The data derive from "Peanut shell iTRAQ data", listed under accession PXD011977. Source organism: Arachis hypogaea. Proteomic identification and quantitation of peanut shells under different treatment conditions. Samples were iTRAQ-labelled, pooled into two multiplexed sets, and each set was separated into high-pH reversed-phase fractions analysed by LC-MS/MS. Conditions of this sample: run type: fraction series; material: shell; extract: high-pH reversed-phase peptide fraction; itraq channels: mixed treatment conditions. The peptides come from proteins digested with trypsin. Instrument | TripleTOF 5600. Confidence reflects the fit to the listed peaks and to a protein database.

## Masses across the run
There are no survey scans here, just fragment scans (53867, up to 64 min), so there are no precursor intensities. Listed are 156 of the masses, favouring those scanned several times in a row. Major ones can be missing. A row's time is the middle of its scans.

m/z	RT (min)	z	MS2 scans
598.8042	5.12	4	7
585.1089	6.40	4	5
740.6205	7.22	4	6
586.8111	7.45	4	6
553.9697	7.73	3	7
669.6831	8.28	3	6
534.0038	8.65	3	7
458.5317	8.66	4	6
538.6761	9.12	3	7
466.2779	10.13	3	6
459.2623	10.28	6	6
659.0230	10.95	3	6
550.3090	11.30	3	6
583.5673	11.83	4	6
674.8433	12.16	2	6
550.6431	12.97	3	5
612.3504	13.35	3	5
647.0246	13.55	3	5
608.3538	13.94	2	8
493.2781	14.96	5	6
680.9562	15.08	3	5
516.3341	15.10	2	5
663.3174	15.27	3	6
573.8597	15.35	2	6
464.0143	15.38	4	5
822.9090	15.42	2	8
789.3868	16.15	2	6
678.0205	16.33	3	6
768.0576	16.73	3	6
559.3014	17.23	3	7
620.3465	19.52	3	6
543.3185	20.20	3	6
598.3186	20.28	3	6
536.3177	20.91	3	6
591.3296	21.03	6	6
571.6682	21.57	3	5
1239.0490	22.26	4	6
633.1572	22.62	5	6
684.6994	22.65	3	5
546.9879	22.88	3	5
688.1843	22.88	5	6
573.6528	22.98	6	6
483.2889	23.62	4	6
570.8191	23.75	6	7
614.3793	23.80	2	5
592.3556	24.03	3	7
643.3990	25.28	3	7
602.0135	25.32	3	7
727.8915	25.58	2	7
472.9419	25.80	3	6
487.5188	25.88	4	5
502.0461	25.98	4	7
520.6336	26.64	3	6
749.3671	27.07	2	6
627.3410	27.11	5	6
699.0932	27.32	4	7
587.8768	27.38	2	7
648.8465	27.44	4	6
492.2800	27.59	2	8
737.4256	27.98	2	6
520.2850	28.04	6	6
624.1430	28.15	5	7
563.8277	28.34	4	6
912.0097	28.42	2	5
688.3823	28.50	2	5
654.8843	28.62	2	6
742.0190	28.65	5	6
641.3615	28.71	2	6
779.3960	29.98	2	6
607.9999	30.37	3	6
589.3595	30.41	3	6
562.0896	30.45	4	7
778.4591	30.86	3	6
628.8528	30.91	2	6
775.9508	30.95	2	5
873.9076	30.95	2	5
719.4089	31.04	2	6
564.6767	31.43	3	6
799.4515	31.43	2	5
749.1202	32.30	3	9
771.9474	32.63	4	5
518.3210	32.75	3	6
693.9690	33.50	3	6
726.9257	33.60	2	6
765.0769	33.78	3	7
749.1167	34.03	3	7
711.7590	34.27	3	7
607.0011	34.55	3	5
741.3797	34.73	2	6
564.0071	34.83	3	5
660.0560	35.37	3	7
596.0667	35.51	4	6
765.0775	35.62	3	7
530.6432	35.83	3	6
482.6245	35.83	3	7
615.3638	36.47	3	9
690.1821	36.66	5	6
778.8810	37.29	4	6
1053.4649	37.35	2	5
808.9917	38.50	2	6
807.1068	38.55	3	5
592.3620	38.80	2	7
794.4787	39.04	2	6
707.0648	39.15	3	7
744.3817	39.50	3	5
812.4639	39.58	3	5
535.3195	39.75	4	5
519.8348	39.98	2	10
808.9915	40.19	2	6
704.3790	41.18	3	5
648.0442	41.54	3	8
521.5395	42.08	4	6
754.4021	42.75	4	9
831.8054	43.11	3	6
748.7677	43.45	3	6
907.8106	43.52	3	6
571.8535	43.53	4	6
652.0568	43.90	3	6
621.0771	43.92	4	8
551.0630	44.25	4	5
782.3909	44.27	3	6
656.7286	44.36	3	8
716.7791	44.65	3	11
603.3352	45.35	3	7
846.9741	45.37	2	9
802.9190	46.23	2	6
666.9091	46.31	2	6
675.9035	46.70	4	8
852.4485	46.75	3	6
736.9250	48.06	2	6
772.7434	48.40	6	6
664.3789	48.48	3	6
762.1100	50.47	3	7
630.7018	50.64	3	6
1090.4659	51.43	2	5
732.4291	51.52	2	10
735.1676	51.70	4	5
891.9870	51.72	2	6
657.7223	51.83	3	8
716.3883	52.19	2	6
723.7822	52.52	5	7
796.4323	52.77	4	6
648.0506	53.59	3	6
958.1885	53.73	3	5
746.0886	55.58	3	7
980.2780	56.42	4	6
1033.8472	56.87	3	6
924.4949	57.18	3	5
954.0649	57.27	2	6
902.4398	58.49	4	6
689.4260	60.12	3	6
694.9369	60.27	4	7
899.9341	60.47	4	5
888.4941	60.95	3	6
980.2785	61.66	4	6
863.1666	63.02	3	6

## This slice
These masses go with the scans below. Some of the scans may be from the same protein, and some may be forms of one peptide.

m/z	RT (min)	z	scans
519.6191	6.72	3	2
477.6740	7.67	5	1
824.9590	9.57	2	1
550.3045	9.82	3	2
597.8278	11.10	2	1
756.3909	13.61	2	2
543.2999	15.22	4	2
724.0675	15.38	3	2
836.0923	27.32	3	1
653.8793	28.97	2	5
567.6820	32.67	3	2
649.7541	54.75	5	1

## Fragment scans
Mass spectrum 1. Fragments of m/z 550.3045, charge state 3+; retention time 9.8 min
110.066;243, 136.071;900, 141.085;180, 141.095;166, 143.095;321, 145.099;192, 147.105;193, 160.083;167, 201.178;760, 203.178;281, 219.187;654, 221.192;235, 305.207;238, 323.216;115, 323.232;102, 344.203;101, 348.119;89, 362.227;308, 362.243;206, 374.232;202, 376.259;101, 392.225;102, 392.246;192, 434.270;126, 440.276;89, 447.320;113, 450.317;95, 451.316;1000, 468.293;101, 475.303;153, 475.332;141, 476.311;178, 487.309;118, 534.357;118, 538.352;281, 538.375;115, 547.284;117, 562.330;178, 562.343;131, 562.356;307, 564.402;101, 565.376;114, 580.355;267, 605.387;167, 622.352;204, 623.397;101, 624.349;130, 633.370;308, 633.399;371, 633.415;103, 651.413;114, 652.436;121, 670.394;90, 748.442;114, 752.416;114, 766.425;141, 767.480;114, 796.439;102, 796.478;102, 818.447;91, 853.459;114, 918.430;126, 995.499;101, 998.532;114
Suggested sequence: (+304.21)-SIGAYSDAEK(+304.21) 99%
Peak annotations:
110.066;243 <unknown>, 136.071;900 <unknown>, 141.085;180 <unknown>, 141.095;166 <unknown>, 143.095;321 <unknown>, 145.099;192 <unknown>, 147.105;193 <unknown>, 160.083;167 <unknown>, 201.178;760 <unknown>, 203.178;281 <unknown>, 219.187;654 <unknown>, 221.192;235 <unknown>, 305.207;238 <unknown>, 323.216;115 <unknown>, 323.232;102 <unknown>, 344.203;101 <unknown>, 348.119;89 <unknown>, 362.227;308 <unknown>, 362.243;206 <unknown>, 374.232;202 <unknown>, 376.259;101 <unknown>, 392.225;102 <unknown>, 392.246;192 <b1>, 434.270;126 <unknown>, 440.276;89 <unknown>, 447.320;113 <unknown>, 450.317;95 <unknown>, 451.316;1000 <y1>, 468.293;101 <unknown>, 475.303;153 <unknown>, 475.332;141 <unknown>, 476.311;178 <unknown>, 487.309;118 <b2-H2O>, 534.357;118 <a3>, 538.352;281 <unknown>, 538.375;115 <unknown>, 547.284;117 <unknown>, 562.330;178 <unknown>, 562.343;131 <unknown>, 562.356;307 <b3>, 564.402;101 <unknown>, 565.376;114 <unknown>, 580.355;267 <y2>, 605.387;167 <unknown>, 622.352;204 <unknown>, 623.397;101 <unknown>, 624.349;130 <unknown>, 633.370;308 <unknown>, 633.399;371 <b4>, 633.415;103 <unknown>, 651.413;114 <unknown>, 652.436;121 <unknown>, 670.394;90 <unknown>, 748.442;114 <unknown>, 752.416;114 <unknown>, 766.425;141 <y4>, 767.480;114 <unknown>, 796.439;102 <b5>, 796.478;102 <unknown>, 818.447;91 <unknown>, 853.459;114 <y5>, 918.430;126 <unknown>, 995.499;101 <unknown>, 998.532;114 <unknown>

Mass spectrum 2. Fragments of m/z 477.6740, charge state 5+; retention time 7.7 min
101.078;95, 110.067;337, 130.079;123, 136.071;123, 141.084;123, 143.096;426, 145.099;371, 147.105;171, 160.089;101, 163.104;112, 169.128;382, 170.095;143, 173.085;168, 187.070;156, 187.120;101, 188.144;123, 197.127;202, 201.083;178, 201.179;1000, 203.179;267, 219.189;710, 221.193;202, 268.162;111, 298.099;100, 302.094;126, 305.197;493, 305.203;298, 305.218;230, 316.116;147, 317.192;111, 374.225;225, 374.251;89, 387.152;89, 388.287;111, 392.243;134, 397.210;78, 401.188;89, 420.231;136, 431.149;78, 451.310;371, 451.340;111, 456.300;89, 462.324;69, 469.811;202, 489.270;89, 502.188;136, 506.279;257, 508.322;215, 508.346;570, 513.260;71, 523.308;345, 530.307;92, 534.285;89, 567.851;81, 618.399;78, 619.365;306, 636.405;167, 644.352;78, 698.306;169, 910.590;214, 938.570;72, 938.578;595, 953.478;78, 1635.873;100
Suggested sequence: (+304.21)-SNK(+304.21)PVAEDADIQGK(+304.21) 99%
Peak annotations:
101.078;95 <unknown>, 110.067;337 <unknown>, 130.079;123 <unknown>, 136.071;123 <unknown>, 141.084;123 <unknown>, 143.096;426 <unknown>, 145.099;371 <unknown>, 147.105;171 <unknown>, 160.089;101 <unknown>, 163.104;112 <unknown>, 169.128;382 <unknown>, 170.095;143 <unknown>, 173.085;168 <unknown>, 187.070;156 <unknown>, 187.120;101 <unknown>, 188.144;123 <unknown>, 197.127;202 <unknown>, 201.083;178 <unknown>, 201.179;1000 <unknown>, 203.179;267 <unknown>, 219.189;710 <unknown>, 221.193;202 <unknown>, 268.162;111 <int. PVA>, 298.099;100 <unknown>, 302.094;126 <int. DAD>, 305.197;493 <unknown>, 305.203;298 <unknown>, 305.218;230 <unknown>, 316.116;147 <unknown>, 317.192;111 <unknown>, 374.225;225 <unknown>, 374.251;89 <unknown>, 387.152;89 <unknown>, 388.287;111 <unknown>, 392.243;134 <b1>, 397.210;78 <unknown>, 401.188;89 <unknown>, 420.231;136 <unknown>, 431.149;78 <unknown>, 451.310;371 <y1>, 451.340;111 <unknown>, 456.300;89 <unknown>, 462.324;69 <unknown>, 469.811;202 <unknown>, 489.270;89 <b2-NH3>, 502.188;136 <unknown>, 506.279;257 <b2>, 508.322;215 <unknown>, 508.346;570 <y2>, 513.260;71 <unknown>, 523.308;345 <unknown>, 530.307;92 <unknown>, 534.285;89 <unknown>, 567.851;81 <b5++>, 618.399;78 <unknown>, 619.365;306 <y3-NH3>, 636.405;167 <y3>, 644.352;78 <unknown>, 698.306;169 <unknown>, 910.590;214 <a3>, 938.570;72 <unknown>, 938.578;595 <b3>, 953.478;78 <unknown>, 1635.873;100 <b10>

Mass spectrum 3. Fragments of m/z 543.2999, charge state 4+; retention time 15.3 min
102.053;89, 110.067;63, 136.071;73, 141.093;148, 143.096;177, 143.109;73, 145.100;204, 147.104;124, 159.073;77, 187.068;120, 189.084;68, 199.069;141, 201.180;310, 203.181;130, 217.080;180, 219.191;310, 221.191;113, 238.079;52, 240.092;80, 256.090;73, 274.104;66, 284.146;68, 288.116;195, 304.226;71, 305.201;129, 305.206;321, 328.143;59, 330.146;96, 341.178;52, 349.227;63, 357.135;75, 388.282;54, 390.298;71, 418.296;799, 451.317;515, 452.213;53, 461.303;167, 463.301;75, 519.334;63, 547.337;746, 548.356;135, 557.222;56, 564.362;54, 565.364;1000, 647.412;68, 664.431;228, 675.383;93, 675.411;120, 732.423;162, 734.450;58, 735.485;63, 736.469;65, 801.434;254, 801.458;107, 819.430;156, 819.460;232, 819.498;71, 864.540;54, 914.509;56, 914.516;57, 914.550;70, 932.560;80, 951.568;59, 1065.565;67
Suggested sequence: (+304.21)-LEQGSLTGESEAVNK(+304.21) 99%
Peak annotations:
102.053;89 <unknown>, 110.067;63 <unknown>, 136.071;73 <unknown>, 141.093;148 <unknown>, 143.096;177 <unknown>, 143.109;73 <unknown>, 145.100;204 <unknown>, 147.104;124 <unknown>, 159.073;77 <unknown>, 187.068;120 <unknown>, 189.084;68 <unknown>, 199.069;141 <unknown>, 201.180;310 <unknown>, 203.181;130 <unknown>, 217.080;180 <unknown>, 219.191;310 <unknown>, 221.191;113 <unknown>, 238.079;52 <unknown>, 240.092;80 <unknown>, 256.090;73 <unknown>, 274.104;66 <int. GES>, 284.146;68 <unknown>, 288.116;195 <unknown>, 304.226;71 <unknown>, 305.201;129 <unknown>, 305.206;321 <unknown>, 328.143;59 <unknown>, 330.146;96 <unknown>, 341.178;52 <unknown>, 349.227;63 <unknown>, 357.135;75 <unknown>, 388.282;54 <unknown>, 390.298;71 <a1>, 418.296;799 <b1>, 451.317;515 <y1>, 452.213;53 <unknown>, 461.303;167 <unknown>, 463.301;75 <unknown>, 519.334;63 <unknown>, 547.337;746 <b2>, 548.356;135 <unknown>, 557.222;56 <unknown>, 564.362;54 <unknown>, 565.364;1000 <y2>, 647.412;68 <a3>, 664.431;228 <y3>, 675.383;93 <unknown>, 675.411;120 <b3>, 732.423;162 <b4>, 734.450;58 <unknown>, 735.485;63 <unknown>, 736.469;65 <unknown>, 801.434;254 <b5-H2O>, 801.458;107 <unknown>, 819.430;156 <unknown>, 819.460;232 <b5>, 819.498;71 <unknown>, 864.540;54 <unknown>, 914.509;56 <unknown>, 914.516;57 <b6-H2O>, 914.550;70 <unknown>, 932.560;80 <unknown>, 951.568;59 <unknown>, 1065.565;67 <unknown>

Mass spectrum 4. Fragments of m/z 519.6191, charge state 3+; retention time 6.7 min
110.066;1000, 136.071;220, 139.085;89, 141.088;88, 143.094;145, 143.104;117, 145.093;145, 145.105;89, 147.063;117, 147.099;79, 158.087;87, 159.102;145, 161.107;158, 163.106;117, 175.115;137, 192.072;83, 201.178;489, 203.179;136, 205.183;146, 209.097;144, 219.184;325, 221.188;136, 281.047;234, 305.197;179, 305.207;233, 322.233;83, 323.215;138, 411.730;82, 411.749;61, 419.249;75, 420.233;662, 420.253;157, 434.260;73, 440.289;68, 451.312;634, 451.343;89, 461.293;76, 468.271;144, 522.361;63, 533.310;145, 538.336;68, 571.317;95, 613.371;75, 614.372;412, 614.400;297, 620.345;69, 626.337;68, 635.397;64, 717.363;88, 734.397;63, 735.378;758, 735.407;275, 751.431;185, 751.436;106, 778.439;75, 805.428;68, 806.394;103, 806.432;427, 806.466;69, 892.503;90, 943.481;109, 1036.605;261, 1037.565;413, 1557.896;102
Suggested sequence: (+304.21)-DISDAHYK(+304.21) 99%
Peak annotations:
110.066;1000 <unknown>, 136.071;220 <unknown>, 139.085;89 <unknown>, 141.088;88 <unknown>, 143.094;145 <unknown>, 143.104;117 <unknown>, 145.093;145 <unknown>, 145.105;89 <unknown>, 147.063;117 <unknown>, 147.099;79 <unknown>, 158.087;87 <unknown>, 159.102;145 <unknown>, 161.107;158 <unknown>, 163.106;117 <unknown>, 175.115;137 <unknown>, 192.072;83 <unknown>, 201.178;489 <unknown>, 203.179;136 <unknown>, 205.183;146 <unknown>, 209.097;144 <unknown>, 219.184;325 <unknown>, 221.188;136 <unknown>, 281.047;234 <unknown>, 305.197;179 <unknown>, 305.207;233 <unknown>, 322.233;83 <unknown>, 323.215;138 <unknown>, 411.730;82 <unknown>, 411.749;61 <y4++>, 419.249;75 <unknown>, 420.233;662 <b1>, 420.253;157 <unknown>, 434.260;73 <unknown>, 440.289;68 <unknown>, 451.312;634 <y1>, 451.343;89 <unknown>, 461.293;76 <unknown>, 468.271;144 <unknown>, 522.361;63 <unknown>, 533.310;145 <b2>, 538.336;68 <unknown>, 571.317;95 <unknown>, 613.371;75 <unknown>, 614.372;412 <y2>, 614.400;297 <unknown>, 620.345;69 <b3>, 626.337;68 <unknown>, 635.397;64 <unknown>, 717.363;88 <b4-H2O>, 734.397;63 <y3-NH3>, 735.378;758 <b4>, 735.407;275 <unknown>, 751.431;185 <unknown>, 751.436;106 <y3>, 778.439;75 <unknown>, 805.428;68 <unknown>, 806.394;103 <unknown>, 806.432;427 <b5>, 806.466;69 <unknown>, 892.503;90 <unknown>, 943.481;109 <b6>, 1036.605;261 <unknown>, 1037.565;413 <unknown>, 1557.896;102 <unknown>

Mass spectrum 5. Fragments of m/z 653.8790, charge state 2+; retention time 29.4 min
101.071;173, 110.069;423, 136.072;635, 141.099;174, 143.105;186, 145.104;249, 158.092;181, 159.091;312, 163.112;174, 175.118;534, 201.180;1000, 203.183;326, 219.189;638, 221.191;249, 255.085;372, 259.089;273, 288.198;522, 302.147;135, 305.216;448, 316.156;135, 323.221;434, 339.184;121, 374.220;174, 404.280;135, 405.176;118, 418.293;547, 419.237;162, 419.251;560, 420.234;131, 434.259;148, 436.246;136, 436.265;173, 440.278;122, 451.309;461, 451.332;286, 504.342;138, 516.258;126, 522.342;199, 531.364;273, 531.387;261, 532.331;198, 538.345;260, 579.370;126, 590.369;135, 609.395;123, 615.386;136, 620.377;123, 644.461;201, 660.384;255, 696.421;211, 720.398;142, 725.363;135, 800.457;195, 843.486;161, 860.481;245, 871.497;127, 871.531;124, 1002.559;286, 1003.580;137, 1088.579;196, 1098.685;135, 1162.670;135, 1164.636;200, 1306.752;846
Suggested sequence: (+304.21)-MALLAEAQR 90%
Peak annotations:
101.071;173 <Q immonium>, 110.069;423 <unknown>, 136.072;635 <unknown>, 141.099;174 <unknown>, 143.105;186 <unknown>, 145.104;249 <unknown>, 158.092;181 <y1-NH3>, 159.091;312 <unknown>, 163.112;174 <unknown>, 175.118;534 <y1>, 201.180;1000 <unknown>, 203.183;326 <unknown>, 219.189;638 <unknown>, 221.191;249 <unknown>, 255.085;372 <unknown>, 259.089;273 <unknown>, 288.198;522 <unknown>, 302.147;135 <unknown>, 305.216;448 <unknown>, 316.156;135 <unknown>, 323.221;434 <unknown>, 339.184;121 <unknown>, 374.220;174 <y3>, 404.280;135 <unknown>, 405.176;118 <unknown>, 418.293;547 <unknown>, 419.237;162 <unknown>, 419.251;560 <unknown>, 420.234;131 <unknown>, 434.259;148 <unknown>, 436.246;136 <b1>, 436.265;173 <unknown>, 440.278;122 <unknown>, 451.309;461 <unknown>, 451.332;286 <unknown>, 504.342;138 <unknown>, 516.258;126 <unknown>, 522.342;199 <unknown>, 531.364;273 <unknown>, 531.387;261 <unknown>, 532.331;198 <unknown>, 538.345;260 <unknown>, 579.370;126 <unknown>, 590.369;135 <unknown>, 609.395;123 <unknown>, 615.386;136 <unknown>, 620.377;123 <b3>, 644.461;201 <unknown>, 660.384;255 <unknown>, 696.421;211 <unknown>, 720.398;142 <unknown>, 725.363;135 <unknown>, 800.457;195 <y7>, 843.486;161 <unknown>, 860.481;245 <unknown>, 871.497;127 <y8>, 871.531;124 <unknown>, 1002.559;286 <unknown>, 1003.580;137 <unknown>, 1088.579;196 <unknown>, 1098.685;135 <unknown>, 1162.670;135 <unknown>, 1164.636;200 <unknown>, 1306.752;846 <unknown>

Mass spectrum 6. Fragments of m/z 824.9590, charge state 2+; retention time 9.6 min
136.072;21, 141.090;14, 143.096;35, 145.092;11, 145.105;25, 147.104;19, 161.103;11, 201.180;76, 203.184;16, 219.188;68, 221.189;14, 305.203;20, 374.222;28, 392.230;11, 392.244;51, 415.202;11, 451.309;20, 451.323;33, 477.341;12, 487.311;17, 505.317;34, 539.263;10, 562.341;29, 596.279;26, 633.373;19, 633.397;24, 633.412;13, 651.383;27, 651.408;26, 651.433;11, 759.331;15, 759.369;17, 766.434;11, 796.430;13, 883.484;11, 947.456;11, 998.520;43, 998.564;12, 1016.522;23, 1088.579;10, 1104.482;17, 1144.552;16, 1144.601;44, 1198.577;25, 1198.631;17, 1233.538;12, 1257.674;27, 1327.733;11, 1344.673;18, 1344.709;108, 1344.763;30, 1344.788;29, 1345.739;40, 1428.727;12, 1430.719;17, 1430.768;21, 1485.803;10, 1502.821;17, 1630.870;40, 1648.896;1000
Same neutral mass as scan 1, at another charge and at about the same time. The peaks in common include scan 1's b1, b4, y1 and y4.
Suggested sequence: (+304.21)-SIGAYSDAEK(+304.21) 99%
Peak annotations:
136.072;21 <unknown>, 141.090;14 <unknown>, 143.096;35 <unknown>, 145.092;11 <unknown>, 145.105;25 <unknown>, 147.104;19 <unknown>, 161.103;11 <unknown>, 201.180;76 <unknown>, 203.184;16 <unknown>, 219.188;68 <unknown>, 221.189;14 <unknown>, 305.203;20 <unknown>, 374.222;28 <unknown>, 392.230;11 <unknown>, 392.244;51 <b1>, 415.202;11 <unknown>, 451.309;20 <unknown>, 451.323;33 <y1>, 477.341;12 <a2>, 487.311;17 <b2-H2O>, 505.317;34 <unknown>, 539.263;10 <unknown>, 562.341;29 <b3>, 596.279;26 <unknown>, 633.373;19 <unknown>, 633.397;24 <b4>, 633.412;13 <unknown>, 651.383;27 <unknown>, 651.408;26 <y3>, 651.433;11 <unknown>, 759.331;15 <unknown>, 759.369;17 <unknown>, 766.434;11 <y4>, 796.430;13 <unknown>, 883.484;11 <b6>, 947.456;11 <unknown>, 998.520;43 <b7>, 998.564;12 <unknown>, 1016.522;23 <y6>, 1088.579;10 <unknown>, 1104.482;17 <unknown>, 1144.552;16 <unknown>, 1144.601;44 <y8>, 1198.577;25 <b9>, 1198.631;17 <unknown>, 1233.538;12 <unknown>, 1257.674;27 <y9>, 1327.733;11 <unknown>, 1344.673;18 <unknown>, 1344.709;108 <unknown>, 1344.763;30 <unknown>, 1344.788;29 <unknown>, 1345.739;40 <unknown>, 1428.727;12 <unknown>, 1430.719;17 <unknown>, 1430.768;21 <unknown>, 1485.803;10 <unknown>, 1502.821;17 <unknown>, 1630.870;40 <unknown>, 1648.896;1000 <unknown>

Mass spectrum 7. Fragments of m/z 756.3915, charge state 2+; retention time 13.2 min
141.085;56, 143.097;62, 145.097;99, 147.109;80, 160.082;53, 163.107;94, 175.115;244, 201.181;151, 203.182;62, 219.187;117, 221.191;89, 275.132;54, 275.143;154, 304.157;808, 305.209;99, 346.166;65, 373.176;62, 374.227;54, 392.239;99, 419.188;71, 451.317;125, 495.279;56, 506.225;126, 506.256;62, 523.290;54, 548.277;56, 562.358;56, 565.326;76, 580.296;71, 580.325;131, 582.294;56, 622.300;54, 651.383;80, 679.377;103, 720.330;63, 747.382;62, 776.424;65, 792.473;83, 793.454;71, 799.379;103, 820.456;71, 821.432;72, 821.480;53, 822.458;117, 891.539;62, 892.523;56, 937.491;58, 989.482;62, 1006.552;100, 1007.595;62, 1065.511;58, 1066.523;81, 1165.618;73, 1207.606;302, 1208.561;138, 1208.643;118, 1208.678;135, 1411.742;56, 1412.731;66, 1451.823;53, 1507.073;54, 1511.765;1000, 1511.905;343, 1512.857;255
Suggested sequence: (+304.21)-SMGVIVDSN(+0.98)ER 99%
Peak annotations:
141.085;56 <unknown>, 143.097;62 <unknown>, 145.097;99 <unknown>, 147.109;80 <unknown>, 160.082;53 <unknown>, 163.107;94 <unknown>, 175.115;244 <unknown>, 201.181;151 <unknown>, 203.182;62 <unknown>, 219.187;117 <unknown>, 221.191;89 <unknown>, 275.132;54 <unknown>, 275.143;154 <unknown>, 304.157;808 <y2>, 305.209;99 <unknown>, 346.166;65 <unknown>, 373.176;62 <unknown>, 374.227;54 <unknown>, 392.239;99 <b1>, 419.188;71 <y3>, 451.317;125 <unknown>, 495.279;56 <unknown>, 506.225;126 <y4>, 506.256;62 <unknown>, 523.290;54 <b2>, 548.277;56 <unknown>, 562.358;56 <unknown>, 565.326;76 <unknown>, 580.296;71 <b3>, 580.325;131 <unknown>, 582.294;56 <unknown>, 622.300;54 <unknown>, 651.383;80 <a4>, 679.377;103 <b4>, 720.330;63 <unknown>, 747.382;62 <parent-H2O++>, 776.424;65 <unknown>, 792.473;83 <b5>, 793.454;71 <unknown>, 799.379;103 <unknown>, 820.456;71 <unknown>, 821.432;72 <unknown>, 821.480;53 <unknown>, 822.458;117 <unknown>, 891.539;62 <b6>, 892.523;56 <unknown>, 937.491;58 <unknown>, 989.482;62 <y9>, 1006.552;100 <b7>, 1007.595;62 <unknown>, 1065.511;58 <unknown>, 1066.523;81 <unknown>, 1165.618;73 <unknown>, 1207.606;302 <unknown>, 1208.561;138 <unknown>, 1208.643;118 <unknown>, 1208.678;135 <unknown>, 1411.742;56 <unknown>, 1412.731;66 <unknown>, 1451.823;53 <unknown>, 1507.073;54 <unknown>, 1511.765;1000 <parent>, 1511.905;343 <unknown>, 1512.857;255 <unknown>

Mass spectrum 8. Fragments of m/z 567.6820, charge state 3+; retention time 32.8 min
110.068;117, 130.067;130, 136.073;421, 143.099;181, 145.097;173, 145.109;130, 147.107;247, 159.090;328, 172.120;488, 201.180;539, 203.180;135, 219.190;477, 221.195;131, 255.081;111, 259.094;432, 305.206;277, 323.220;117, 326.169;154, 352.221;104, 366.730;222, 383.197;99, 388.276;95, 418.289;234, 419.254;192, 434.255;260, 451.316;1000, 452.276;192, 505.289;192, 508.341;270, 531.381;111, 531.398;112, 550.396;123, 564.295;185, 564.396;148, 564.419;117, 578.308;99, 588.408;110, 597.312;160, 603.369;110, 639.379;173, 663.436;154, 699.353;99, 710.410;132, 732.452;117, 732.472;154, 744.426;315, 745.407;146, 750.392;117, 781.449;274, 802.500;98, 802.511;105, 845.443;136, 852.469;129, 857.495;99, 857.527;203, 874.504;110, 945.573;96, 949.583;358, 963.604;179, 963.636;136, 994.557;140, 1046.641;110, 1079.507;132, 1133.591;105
Suggested sequence: (+304.21)-EYIAAAAAAIK(+304.21) as its M+1 isotope 99%
Peak annotations:
110.068;117 <unknown>, 130.067;130 <unknown>, 136.073;421 <unknown>, 143.099;181 <unknown>, 145.097;173 <unknown>, 145.109;130 <unknown>, 147.107;247 <unknown>, 159.090;328 <unknown>, 172.120;488 <unknown>, 201.180;539 <unknown>, 203.180;135 <unknown>, 219.190;477 <unknown>, 221.195;131 <unknown>, 255.081;111 <unknown>, 259.094;432 <unknown>, 305.206;277 <unknown>, 323.220;117 <unknown>, 326.169;154 <unknown>, 352.221;104 <unknown>, 366.730;222 <unknown>, 383.197;99 <unknown>, 388.276;95 <unknown>, 418.289;234 <unknown>, 419.254;192 <unknown>, 434.255;260 <b1>, 451.316;1000 <y1>, 452.276;192 <unknown>, 505.289;192 <unknown>, 508.341;270 <unknown>, 531.381;111 <unknown>, 531.398;112 <unknown>, 550.396;123 <unknown>, 564.295;185 <unknown>, 564.396;148 <y2>, 564.419;117 <unknown>, 578.308;99 <unknown>, 588.408;110 <unknown>, 597.312;160 <b2>, 603.369;110 <unknown>, 639.379;173 <unknown>, 663.436;154 <unknown>, 699.353;99 <unknown>, 710.410;132 <b3>, 732.452;117 <unknown>, 732.472;154 <unknown>, 744.426;315 <unknown>, 745.407;146 <unknown>, 750.392;117 <unknown>, 781.449;274 <b4>, 802.500;98 <unknown>, 802.511;105 <unknown>, 845.443;136 <unknown>, 852.469;129 <b5>, 857.495;99 <unknown>, 857.527;203 <unknown>, 874.504;110 <unknown>, 945.573;96 <unknown>, 949.583;358 <unknown>, 963.604;179 <unknown>, 963.636;136 <unknown>, 994.557;140 <b7>, 1046.641;110 <unknown>, 1079.507;132 <unknown>, 1133.591;105 <unknown>

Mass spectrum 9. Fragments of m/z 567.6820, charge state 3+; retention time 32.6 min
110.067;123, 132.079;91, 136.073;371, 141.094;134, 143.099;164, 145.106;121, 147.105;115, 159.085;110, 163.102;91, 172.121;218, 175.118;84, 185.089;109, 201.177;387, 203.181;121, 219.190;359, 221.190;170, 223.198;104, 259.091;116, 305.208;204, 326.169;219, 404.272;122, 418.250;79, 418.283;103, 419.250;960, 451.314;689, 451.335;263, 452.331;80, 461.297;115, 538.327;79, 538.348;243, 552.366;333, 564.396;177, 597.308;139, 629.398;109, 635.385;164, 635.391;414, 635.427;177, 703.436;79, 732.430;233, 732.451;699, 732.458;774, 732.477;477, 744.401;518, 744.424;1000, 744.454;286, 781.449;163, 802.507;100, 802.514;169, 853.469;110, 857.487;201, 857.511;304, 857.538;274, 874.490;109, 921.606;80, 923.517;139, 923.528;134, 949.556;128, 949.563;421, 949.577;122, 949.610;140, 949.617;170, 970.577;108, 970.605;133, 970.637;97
Suggested sequence: (+304.21)-EYIAAAAAAIK(+304.21) as its M+1 isotope 45%; none of these 55%
Peak annotations:
110.067;123 <unknown>, 132.079;91 <unknown>, 136.073;371 <Y immonium>, 141.094;134 <unknown>, 143.099;164 <unknown>, 145.106;121 <unknown>, 147.105;115 <unknown>, 159.085;110 <unknown>, 163.102;91 <unknown>, 172.121;218 <unknown>, 175.118;84 <unknown>, 185.089;109 <unknown>, 201.177;387 <unknown>, 203.181;121 <unknown>, 219.190;359 <unknown>, 221.190;170 <unknown>, 223.198;104 <unknown>, 259.091;116 <unknown>, 305.208;204 <tag ion>, 326.169;219 <unknown>, 404.272;122 <unknown>, 418.250;79 <unknown>, 418.283;103 <unknown>, 419.250;960 <unknown>, 451.314;689 <y1>, 451.335;263 <unknown>, 452.331;80 <unknown>, 461.297;115 <unknown>, 538.327;79 <unknown>, 538.348;243 <unknown>, 552.366;333 <y9++>, 564.396;177 <y2>, 597.308;139 <b2>, 629.398;109 <unknown>, 635.385;164 <unknown>, 635.391;414 <unknown>, 635.427;177 <y3>, 703.436;79 <unknown>, 732.430;233 <unknown>, 732.451;699 <unknown>, 732.458;774 <unknown>, 732.477;477 <unknown>, 744.401;518 <unknown>, 744.424;1000 <unknown>, 744.454;286 <unknown>, 781.449;163 <b4>, 802.507;100 <unknown>, 802.514;169 <unknown>, 853.469;110 <unknown>, 857.487;201 <unknown>, 857.511;304 <unknown>, 857.538;274 <unknown>, 874.490;109 <unknown>, 921.606;80 <unknown>, 923.517;139 <b6>, 923.528;134 <unknown>, 949.556;128 <unknown>, 949.563;421 <unknown>, 949.577;122 <unknown>, 949.610;140 <unknown>, 949.617;170 <unknown>, 970.577;108 <unknown>, 970.605;133 <unknown>, 970.637;97 <unknown>

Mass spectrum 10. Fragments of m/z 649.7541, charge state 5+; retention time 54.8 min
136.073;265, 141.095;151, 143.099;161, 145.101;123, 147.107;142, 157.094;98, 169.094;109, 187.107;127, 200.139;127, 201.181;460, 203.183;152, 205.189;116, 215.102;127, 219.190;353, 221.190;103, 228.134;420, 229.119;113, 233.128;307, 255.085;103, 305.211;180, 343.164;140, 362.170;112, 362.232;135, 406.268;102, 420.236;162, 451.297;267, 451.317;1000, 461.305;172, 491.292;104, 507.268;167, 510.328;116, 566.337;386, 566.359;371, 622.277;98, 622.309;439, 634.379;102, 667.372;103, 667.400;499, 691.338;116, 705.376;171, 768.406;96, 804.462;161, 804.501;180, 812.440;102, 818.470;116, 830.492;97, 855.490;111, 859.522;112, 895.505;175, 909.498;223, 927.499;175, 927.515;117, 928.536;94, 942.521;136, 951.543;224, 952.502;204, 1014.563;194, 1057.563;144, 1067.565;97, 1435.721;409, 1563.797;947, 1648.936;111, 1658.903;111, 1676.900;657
Suggested sequence: (+304.21)-SDNSTIN(+0.98)RLEQLLNLDVSPYTDK(+304.21) 50%; (+304.21)-SDN(+0.98)STINRLEQLLNLDVSPYTDK(+304.21) 30%; none of these 20%
Too few site-determining ions to place the modification firmly.
Peak annotations, assuming the first:
136.073;265 <Y immonium>, 141.095;151 <unknown>, 143.099;161 <unknown>, 145.101;123 <unknown>, 147.107;142 <unknown>, 157.094;98 <unknown>, 169.094;109 <unknown>, 187.107;127 <unknown>, 200.139;127 <unknown>, 201.181;460 <unknown>, 203.183;152 <unknown>, 205.189;116 <unknown>, 215.102;127 <unknown>, 219.190;353 <unknown>, 221.190;103 <unknown>, 228.134;420 <unknown>, 229.119;113 <unknown>, 233.128;307 <unknown>, 255.085;103 <unknown>, 305.211;180 <tag ion>, 343.164;140 <unknown>, 362.170;112 <int. PYT>, 362.232;135 <unknown>, 406.268;102 <unknown>, 420.236;162 <unknown>, 451.297;267 <unknown>, 451.317;1000 <y1>, 461.305;172 <unknown>, 491.292;104 <unknown>, 507.268;167 <b2>, 510.328;116 <unknown>, 566.337;386 <y2>, 566.359;371 <unknown>, 622.277;98 <unknown>, 622.309;439 <unknown>, 634.379;102 <unknown>, 667.372;103 <unknown>, 667.400;499 <y3>, 691.338;116 <unknown>, 705.376;171 <unknown>, 768.406;96 <unknown>, 804.462;161 <unknown>, 804.501;180 <unknown>, 812.440;102 <y4-H2O>, 818.470;116 <unknown>, 830.492;97 <unknown>, 855.490;111 <unknown>, 859.522;112 <unknown>, 895.505;175 <unknown>, 909.498;223 <y5-H2O>, 927.499;175 <unknown>, 927.515;117 <y5>, 928.536;94 <unknown>, 942.521;136 <unknown>, 951.543;224 <unknown>, 952.502;204 <b14++>, 1014.563;194 <unknown>, 1057.563;144 <b16-H2O++>, 1067.565;97 <unknown>, 1435.721;409 <b10>, 1563.797;947 <b11>, 1648.936;111 <unknown>, 1658.903;111 <unknown>, 1676.900;657 <b12>

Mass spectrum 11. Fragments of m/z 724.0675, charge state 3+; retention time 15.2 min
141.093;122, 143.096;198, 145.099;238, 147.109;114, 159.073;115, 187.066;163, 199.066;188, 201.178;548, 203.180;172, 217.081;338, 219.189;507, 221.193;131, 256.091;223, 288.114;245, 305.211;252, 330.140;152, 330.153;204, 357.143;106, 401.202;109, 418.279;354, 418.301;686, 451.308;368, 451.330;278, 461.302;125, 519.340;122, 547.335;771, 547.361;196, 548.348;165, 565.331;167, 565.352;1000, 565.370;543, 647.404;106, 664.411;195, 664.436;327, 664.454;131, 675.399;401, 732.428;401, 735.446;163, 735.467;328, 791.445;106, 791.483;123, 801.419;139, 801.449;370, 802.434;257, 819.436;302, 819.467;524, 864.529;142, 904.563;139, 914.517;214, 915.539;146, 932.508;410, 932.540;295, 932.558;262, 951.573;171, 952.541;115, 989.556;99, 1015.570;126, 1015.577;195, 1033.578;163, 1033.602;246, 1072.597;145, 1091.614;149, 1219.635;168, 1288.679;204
Same neutral mass as scan 3, at another charge and at about the same time. Recurring here: scan 3's b1, b2, b3, b4, b5, y2 and y3.
Suggested sequence: (+304.21)-LEQGSLTGESEAVNK(+304.21) 99%
Peak annotations:
141.093;122 <unknown>, 143.096;198 <unknown>, 145.099;238 <unknown>, 147.109;114 <unknown>, 159.073;115 <unknown>, 187.066;163 <unknown>, 199.066;188 <unknown>, 201.178;548 <unknown>, 203.180;172 <unknown>, 217.081;338 <unknown>, 219.189;507 <unknown>, 221.193;131 <unknown>, 256.091;223 <unknown>, 288.114;245 <unknown>, 305.211;252 <tag ion>, 330.140;152 <unknown>, 330.153;204 <unknown>, 357.143;106 <unknown>, 401.202;109 <int. LTGE>, 418.279;354 <unknown>, 418.301;686 <b1>, 451.308;368 <unknown>, 451.330;278 <unknown>, 461.302;125 <unknown>, 519.340;122 <a2>, 547.335;771 <b2>, 547.361;196 <unknown>, 548.348;165 <unknown>, 565.331;167 <unknown>, 565.352;1000 <unknown>, 565.370;543 <y2>, 647.404;106 <a3>, 664.411;195 <unknown>, 664.436;327 <y3>, 664.454;131 <unknown>, 675.399;401 <b3>, 732.428;401 <b4>, 735.446;163 <unknown>, 735.467;328 <y4>, 791.445;106 <unknown>, 791.483;123 <unknown>, 801.419;139 <unknown>, 801.449;370 <b5-H2O>, 802.434;257 <b5-NH3>, 819.436;302 <unknown>, 819.467;524 <b5>, 864.529;142 <unknown>, 904.563;139 <unknown>, 914.517;214 <b6-H2O>, 915.539;146 <unknown>, 932.508;410 <unknown>, 932.540;295 <b6>, 932.558;262 <unknown>, 951.573;171 <unknown>, 952.541;115 <unknown>, 989.556;99 <unknown>, 1015.570;126 <b7-H2O>, 1015.577;195 <unknown>, 1033.578;163 <b7>, 1033.602;246 <unknown>, 1072.597;145 <b8-H2O>, 1091.614;149 <unknown>, 1219.635;168 <b9>, 1288.679;204 <b10-H2O>

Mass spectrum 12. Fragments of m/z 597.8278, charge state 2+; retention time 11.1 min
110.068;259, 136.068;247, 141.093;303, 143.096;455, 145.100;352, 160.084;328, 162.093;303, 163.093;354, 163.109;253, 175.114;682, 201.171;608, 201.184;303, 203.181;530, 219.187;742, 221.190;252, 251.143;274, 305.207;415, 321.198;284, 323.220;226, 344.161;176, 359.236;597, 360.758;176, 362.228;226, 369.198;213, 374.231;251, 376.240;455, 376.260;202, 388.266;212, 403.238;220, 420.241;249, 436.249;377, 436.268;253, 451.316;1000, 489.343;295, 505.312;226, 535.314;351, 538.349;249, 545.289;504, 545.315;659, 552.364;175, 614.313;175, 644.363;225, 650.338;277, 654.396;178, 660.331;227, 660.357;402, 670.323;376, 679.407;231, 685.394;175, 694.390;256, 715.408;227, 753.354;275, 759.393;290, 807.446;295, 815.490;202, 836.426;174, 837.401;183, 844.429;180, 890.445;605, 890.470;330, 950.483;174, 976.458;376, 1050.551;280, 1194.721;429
Suggested sequence: (+304.21)-MVN(+0.98)ADLAR 35%; none of these 65%
Peak annotations:
110.068;259 <unknown>, 136.068;247 <unknown>, 141.093;303 <unknown>, 143.096;455 <unknown>, 145.100;352 <unknown>, 160.084;328 <unknown>, 162.093;303 <unknown>, 163.093;354 <unknown>, 163.109;253 <unknown>, 175.114;682 <y1>, 201.171;608 <unknown>, 201.184;303 <unknown>, 203.181;530 <unknown>, 219.187;742 <unknown>, 221.190;252 <unknown>, 251.143;274 <unknown>, 305.207;415 <tag ion>, 321.198;284 <unknown>, 323.220;226 <unknown>, 344.161;176 <unknown>, 359.236;597 <y3>, 360.758;176 <unknown>, 362.228;226 <unknown>, 369.198;213 <unknown>, 374.231;251 <unknown>, 376.240;455 <unknown>, 376.260;202 <unknown>, 388.266;212 <unknown>, 403.238;220 <unknown>, 420.241;249 <unknown>, 436.249;377 <b1>, 436.268;253 <unknown>, 451.316;1000 <unknown>, 489.343;295 <unknown>, 505.312;226 <unknown>, 535.314;351 <b2>, 538.349;249 <unknown>, 545.289;504 <unknown>, 545.315;659 <y5>, 552.364;175 <unknown>, 614.313;175 <unknown>, 644.363;225 <unknown>, 650.338;277 <b3>, 654.396;178 <unknown>, 660.331;227 <y6>, 660.357;402 <unknown>, 670.323;376 <unknown>, 679.407;231 <unknown>, 685.394;175 <unknown>, 694.390;256 <unknown>, 715.408;227 <unknown>, 753.354;275 <unknown>, 759.393;290 <y7>, 807.446;295 <unknown>, 815.490;202 <unknown>, 836.426;174 <b5>, 837.401;183 <unknown>, 844.429;180 <unknown>, 890.445;605 <unknown>, 890.470;330 <unknown>, 950.483;174 <unknown>, 976.458;376 <unknown>, 1050.551;280 <unknown>, 1194.721;429 <unknown>

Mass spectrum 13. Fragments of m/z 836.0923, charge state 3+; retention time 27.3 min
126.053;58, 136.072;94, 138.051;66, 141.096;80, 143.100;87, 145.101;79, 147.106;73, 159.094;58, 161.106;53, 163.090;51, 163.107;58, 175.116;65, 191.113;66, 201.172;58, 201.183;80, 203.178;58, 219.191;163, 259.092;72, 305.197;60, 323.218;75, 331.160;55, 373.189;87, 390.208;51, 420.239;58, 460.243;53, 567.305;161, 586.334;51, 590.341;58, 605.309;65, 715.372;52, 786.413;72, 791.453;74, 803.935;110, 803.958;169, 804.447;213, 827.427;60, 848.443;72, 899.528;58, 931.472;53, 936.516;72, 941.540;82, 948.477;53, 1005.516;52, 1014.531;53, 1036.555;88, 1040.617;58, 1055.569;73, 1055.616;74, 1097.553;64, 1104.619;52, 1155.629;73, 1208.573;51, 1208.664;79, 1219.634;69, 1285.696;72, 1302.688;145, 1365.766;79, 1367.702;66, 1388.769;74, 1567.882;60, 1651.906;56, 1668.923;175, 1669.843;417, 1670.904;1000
Suggested sequence: (+304.21)-DAVEEAC(+57.02)ESGVGVIAEPGGSIR 90%
Peak annotations:
126.053;58 <unknown>, 136.072;94 <unknown>, 138.051;66 <unknown>, 141.096;80 <unknown>, 143.100;87 <unknown>, 145.101;79 <unknown>, 147.106;73 <unknown>, 159.094;58 <unknown>, 161.106;53 <unknown>, 163.090;51 <unknown>, 163.107;58 <unknown>, 175.116;65 <y1>, 191.113;66 <unknown>, 201.172;58 <unknown>, 201.183;80 <unknown>, 203.178;58 <unknown>, 219.191;163 <unknown>, 259.092;72 <unknown>, 305.197;60 <unknown>, 323.218;75 <unknown>, 331.160;55 <unknown>, 373.189;87 <unknown>, 390.208;51 <unknown>, 420.239;58 <b1>, 460.243;53 <unknown>, 567.305;161 <unknown>, 586.334;51 <y6>, 590.341;58 <b3>, 605.309;65 <unknown>, 715.372;52 <y7>, 786.413;72 <y8>, 791.453;74 <unknown>, 803.935;110 <unknown>, 803.958;169 <unknown>, 804.447;213 <unknown>, 827.427;60 <unknown>, 848.443;72 <b5>, 899.528;58 <unknown>, 931.472;53 <unknown>, 936.516;72 <unknown>, 941.540;82 <unknown>, 948.477;53 <unknown>, 1005.516;52 <unknown>, 1014.531;53 <unknown>, 1036.555;88 <unknown>, 1040.617;58 <unknown>, 1055.569;73 <y11>, 1055.616;74 <unknown>, 1097.553;64 <unknown>, 1104.619;52 <unknown>, 1155.629;73 <unknown>, 1208.573;51 <unknown>, 1208.664;79 <unknown>, 1219.634;69 <unknown>, 1285.696;72 <unknown>, 1302.688;145 <unknown>, 1365.766;79 <unknown>, 1367.702;66 <unknown>, 1388.769;74 <unknown>, 1567.882;60 <unknown>, 1651.906;56 <unknown>, 1668.923;175 <unknown>, 1669.843;417 <unknown>, 1670.904;1000 <unknown>

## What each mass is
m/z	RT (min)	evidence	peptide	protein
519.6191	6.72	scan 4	(+304.21)-DISDAHYK(+304.21)	Glutamine synthetase (A0A445DJX1)
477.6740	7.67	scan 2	(+304.21)-SNK(+304.21)PVAEDADIQGK(+304.21)	P-type Ca(2+) transporter (A0A445CJB1)
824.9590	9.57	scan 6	(+304.21)-SIGAYSDAEK(+304.21)	Large ribosomal subunit protein uL4 C-terminal domain-containing protein (A0A445AGJ8)
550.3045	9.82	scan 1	(+304.21)-SIGAYSDAEK(+304.21)	Large ribosomal subunit protein uL4 C-terminal domain-containing protein (A0A445AGJ8)
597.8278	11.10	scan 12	(+304.21)-MVN(+0.98)ADLAR (only a guess)	Large ribosomal subunit protein uL4 C-terminal domain-containing protein (A0A445AGJ8), if the peptide is right
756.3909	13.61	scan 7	(+304.21)-SMGVIVDSN(+0.98)ER	P-type Ca(2+) transporter (A0A445CJB1)
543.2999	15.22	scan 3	(+304.21)-LEQGSLTGESEAVNK(+304.21)	P-type Ca(2+) transporter (A0A445CJB1)
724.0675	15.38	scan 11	(+304.21)-LEQGSLTGESEAVNK(+304.21)	P-type Ca(2+) transporter (A0A445CJB1)
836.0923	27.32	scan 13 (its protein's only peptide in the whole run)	(+304.21)-DAVEEAC(+57.02)ESGVGVIAEPGGSIR	MGS-like domain-containing protein (A0A444XA98) (rests on one peptide)
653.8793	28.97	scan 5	(+304.21)-MALLAEAQR	Large ribosomal subunit protein uL4 C-terminal domain-containing protein (A0A445AGJ8)
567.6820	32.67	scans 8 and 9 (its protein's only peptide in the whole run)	(+304.21)-EYIAAAAAAIK(+304.21) as its M+1 isotope	Beta-glucosidase (A0A444XZY0) (rests on one peptide)
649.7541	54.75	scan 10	(+304.21)-SDNSTIN(+0.98)RLEQLLNLDVSPYTDK(+304.21) (uncertain)	Glutamine synthetase (A0A445DJX1), if the peptide is right

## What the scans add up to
- Scans 1, 5 and 6: 2 peptides of Large ribosomal subunit protein uL4 C-terminal domain-containing protein (Ahy_B02g059350, A0A445AGJ8). These scans cover residues 178-187 and 344-352 of its 406 residues. Scan 12 may belong here too.
- Scans 2, 3, 7 and 11: 3 peptides of P-type Ca(2+) transporter (Ahy_A06g026061, A0A445CJB1). These scans cover residues 200-228 and 520-530 of its 1062 residues.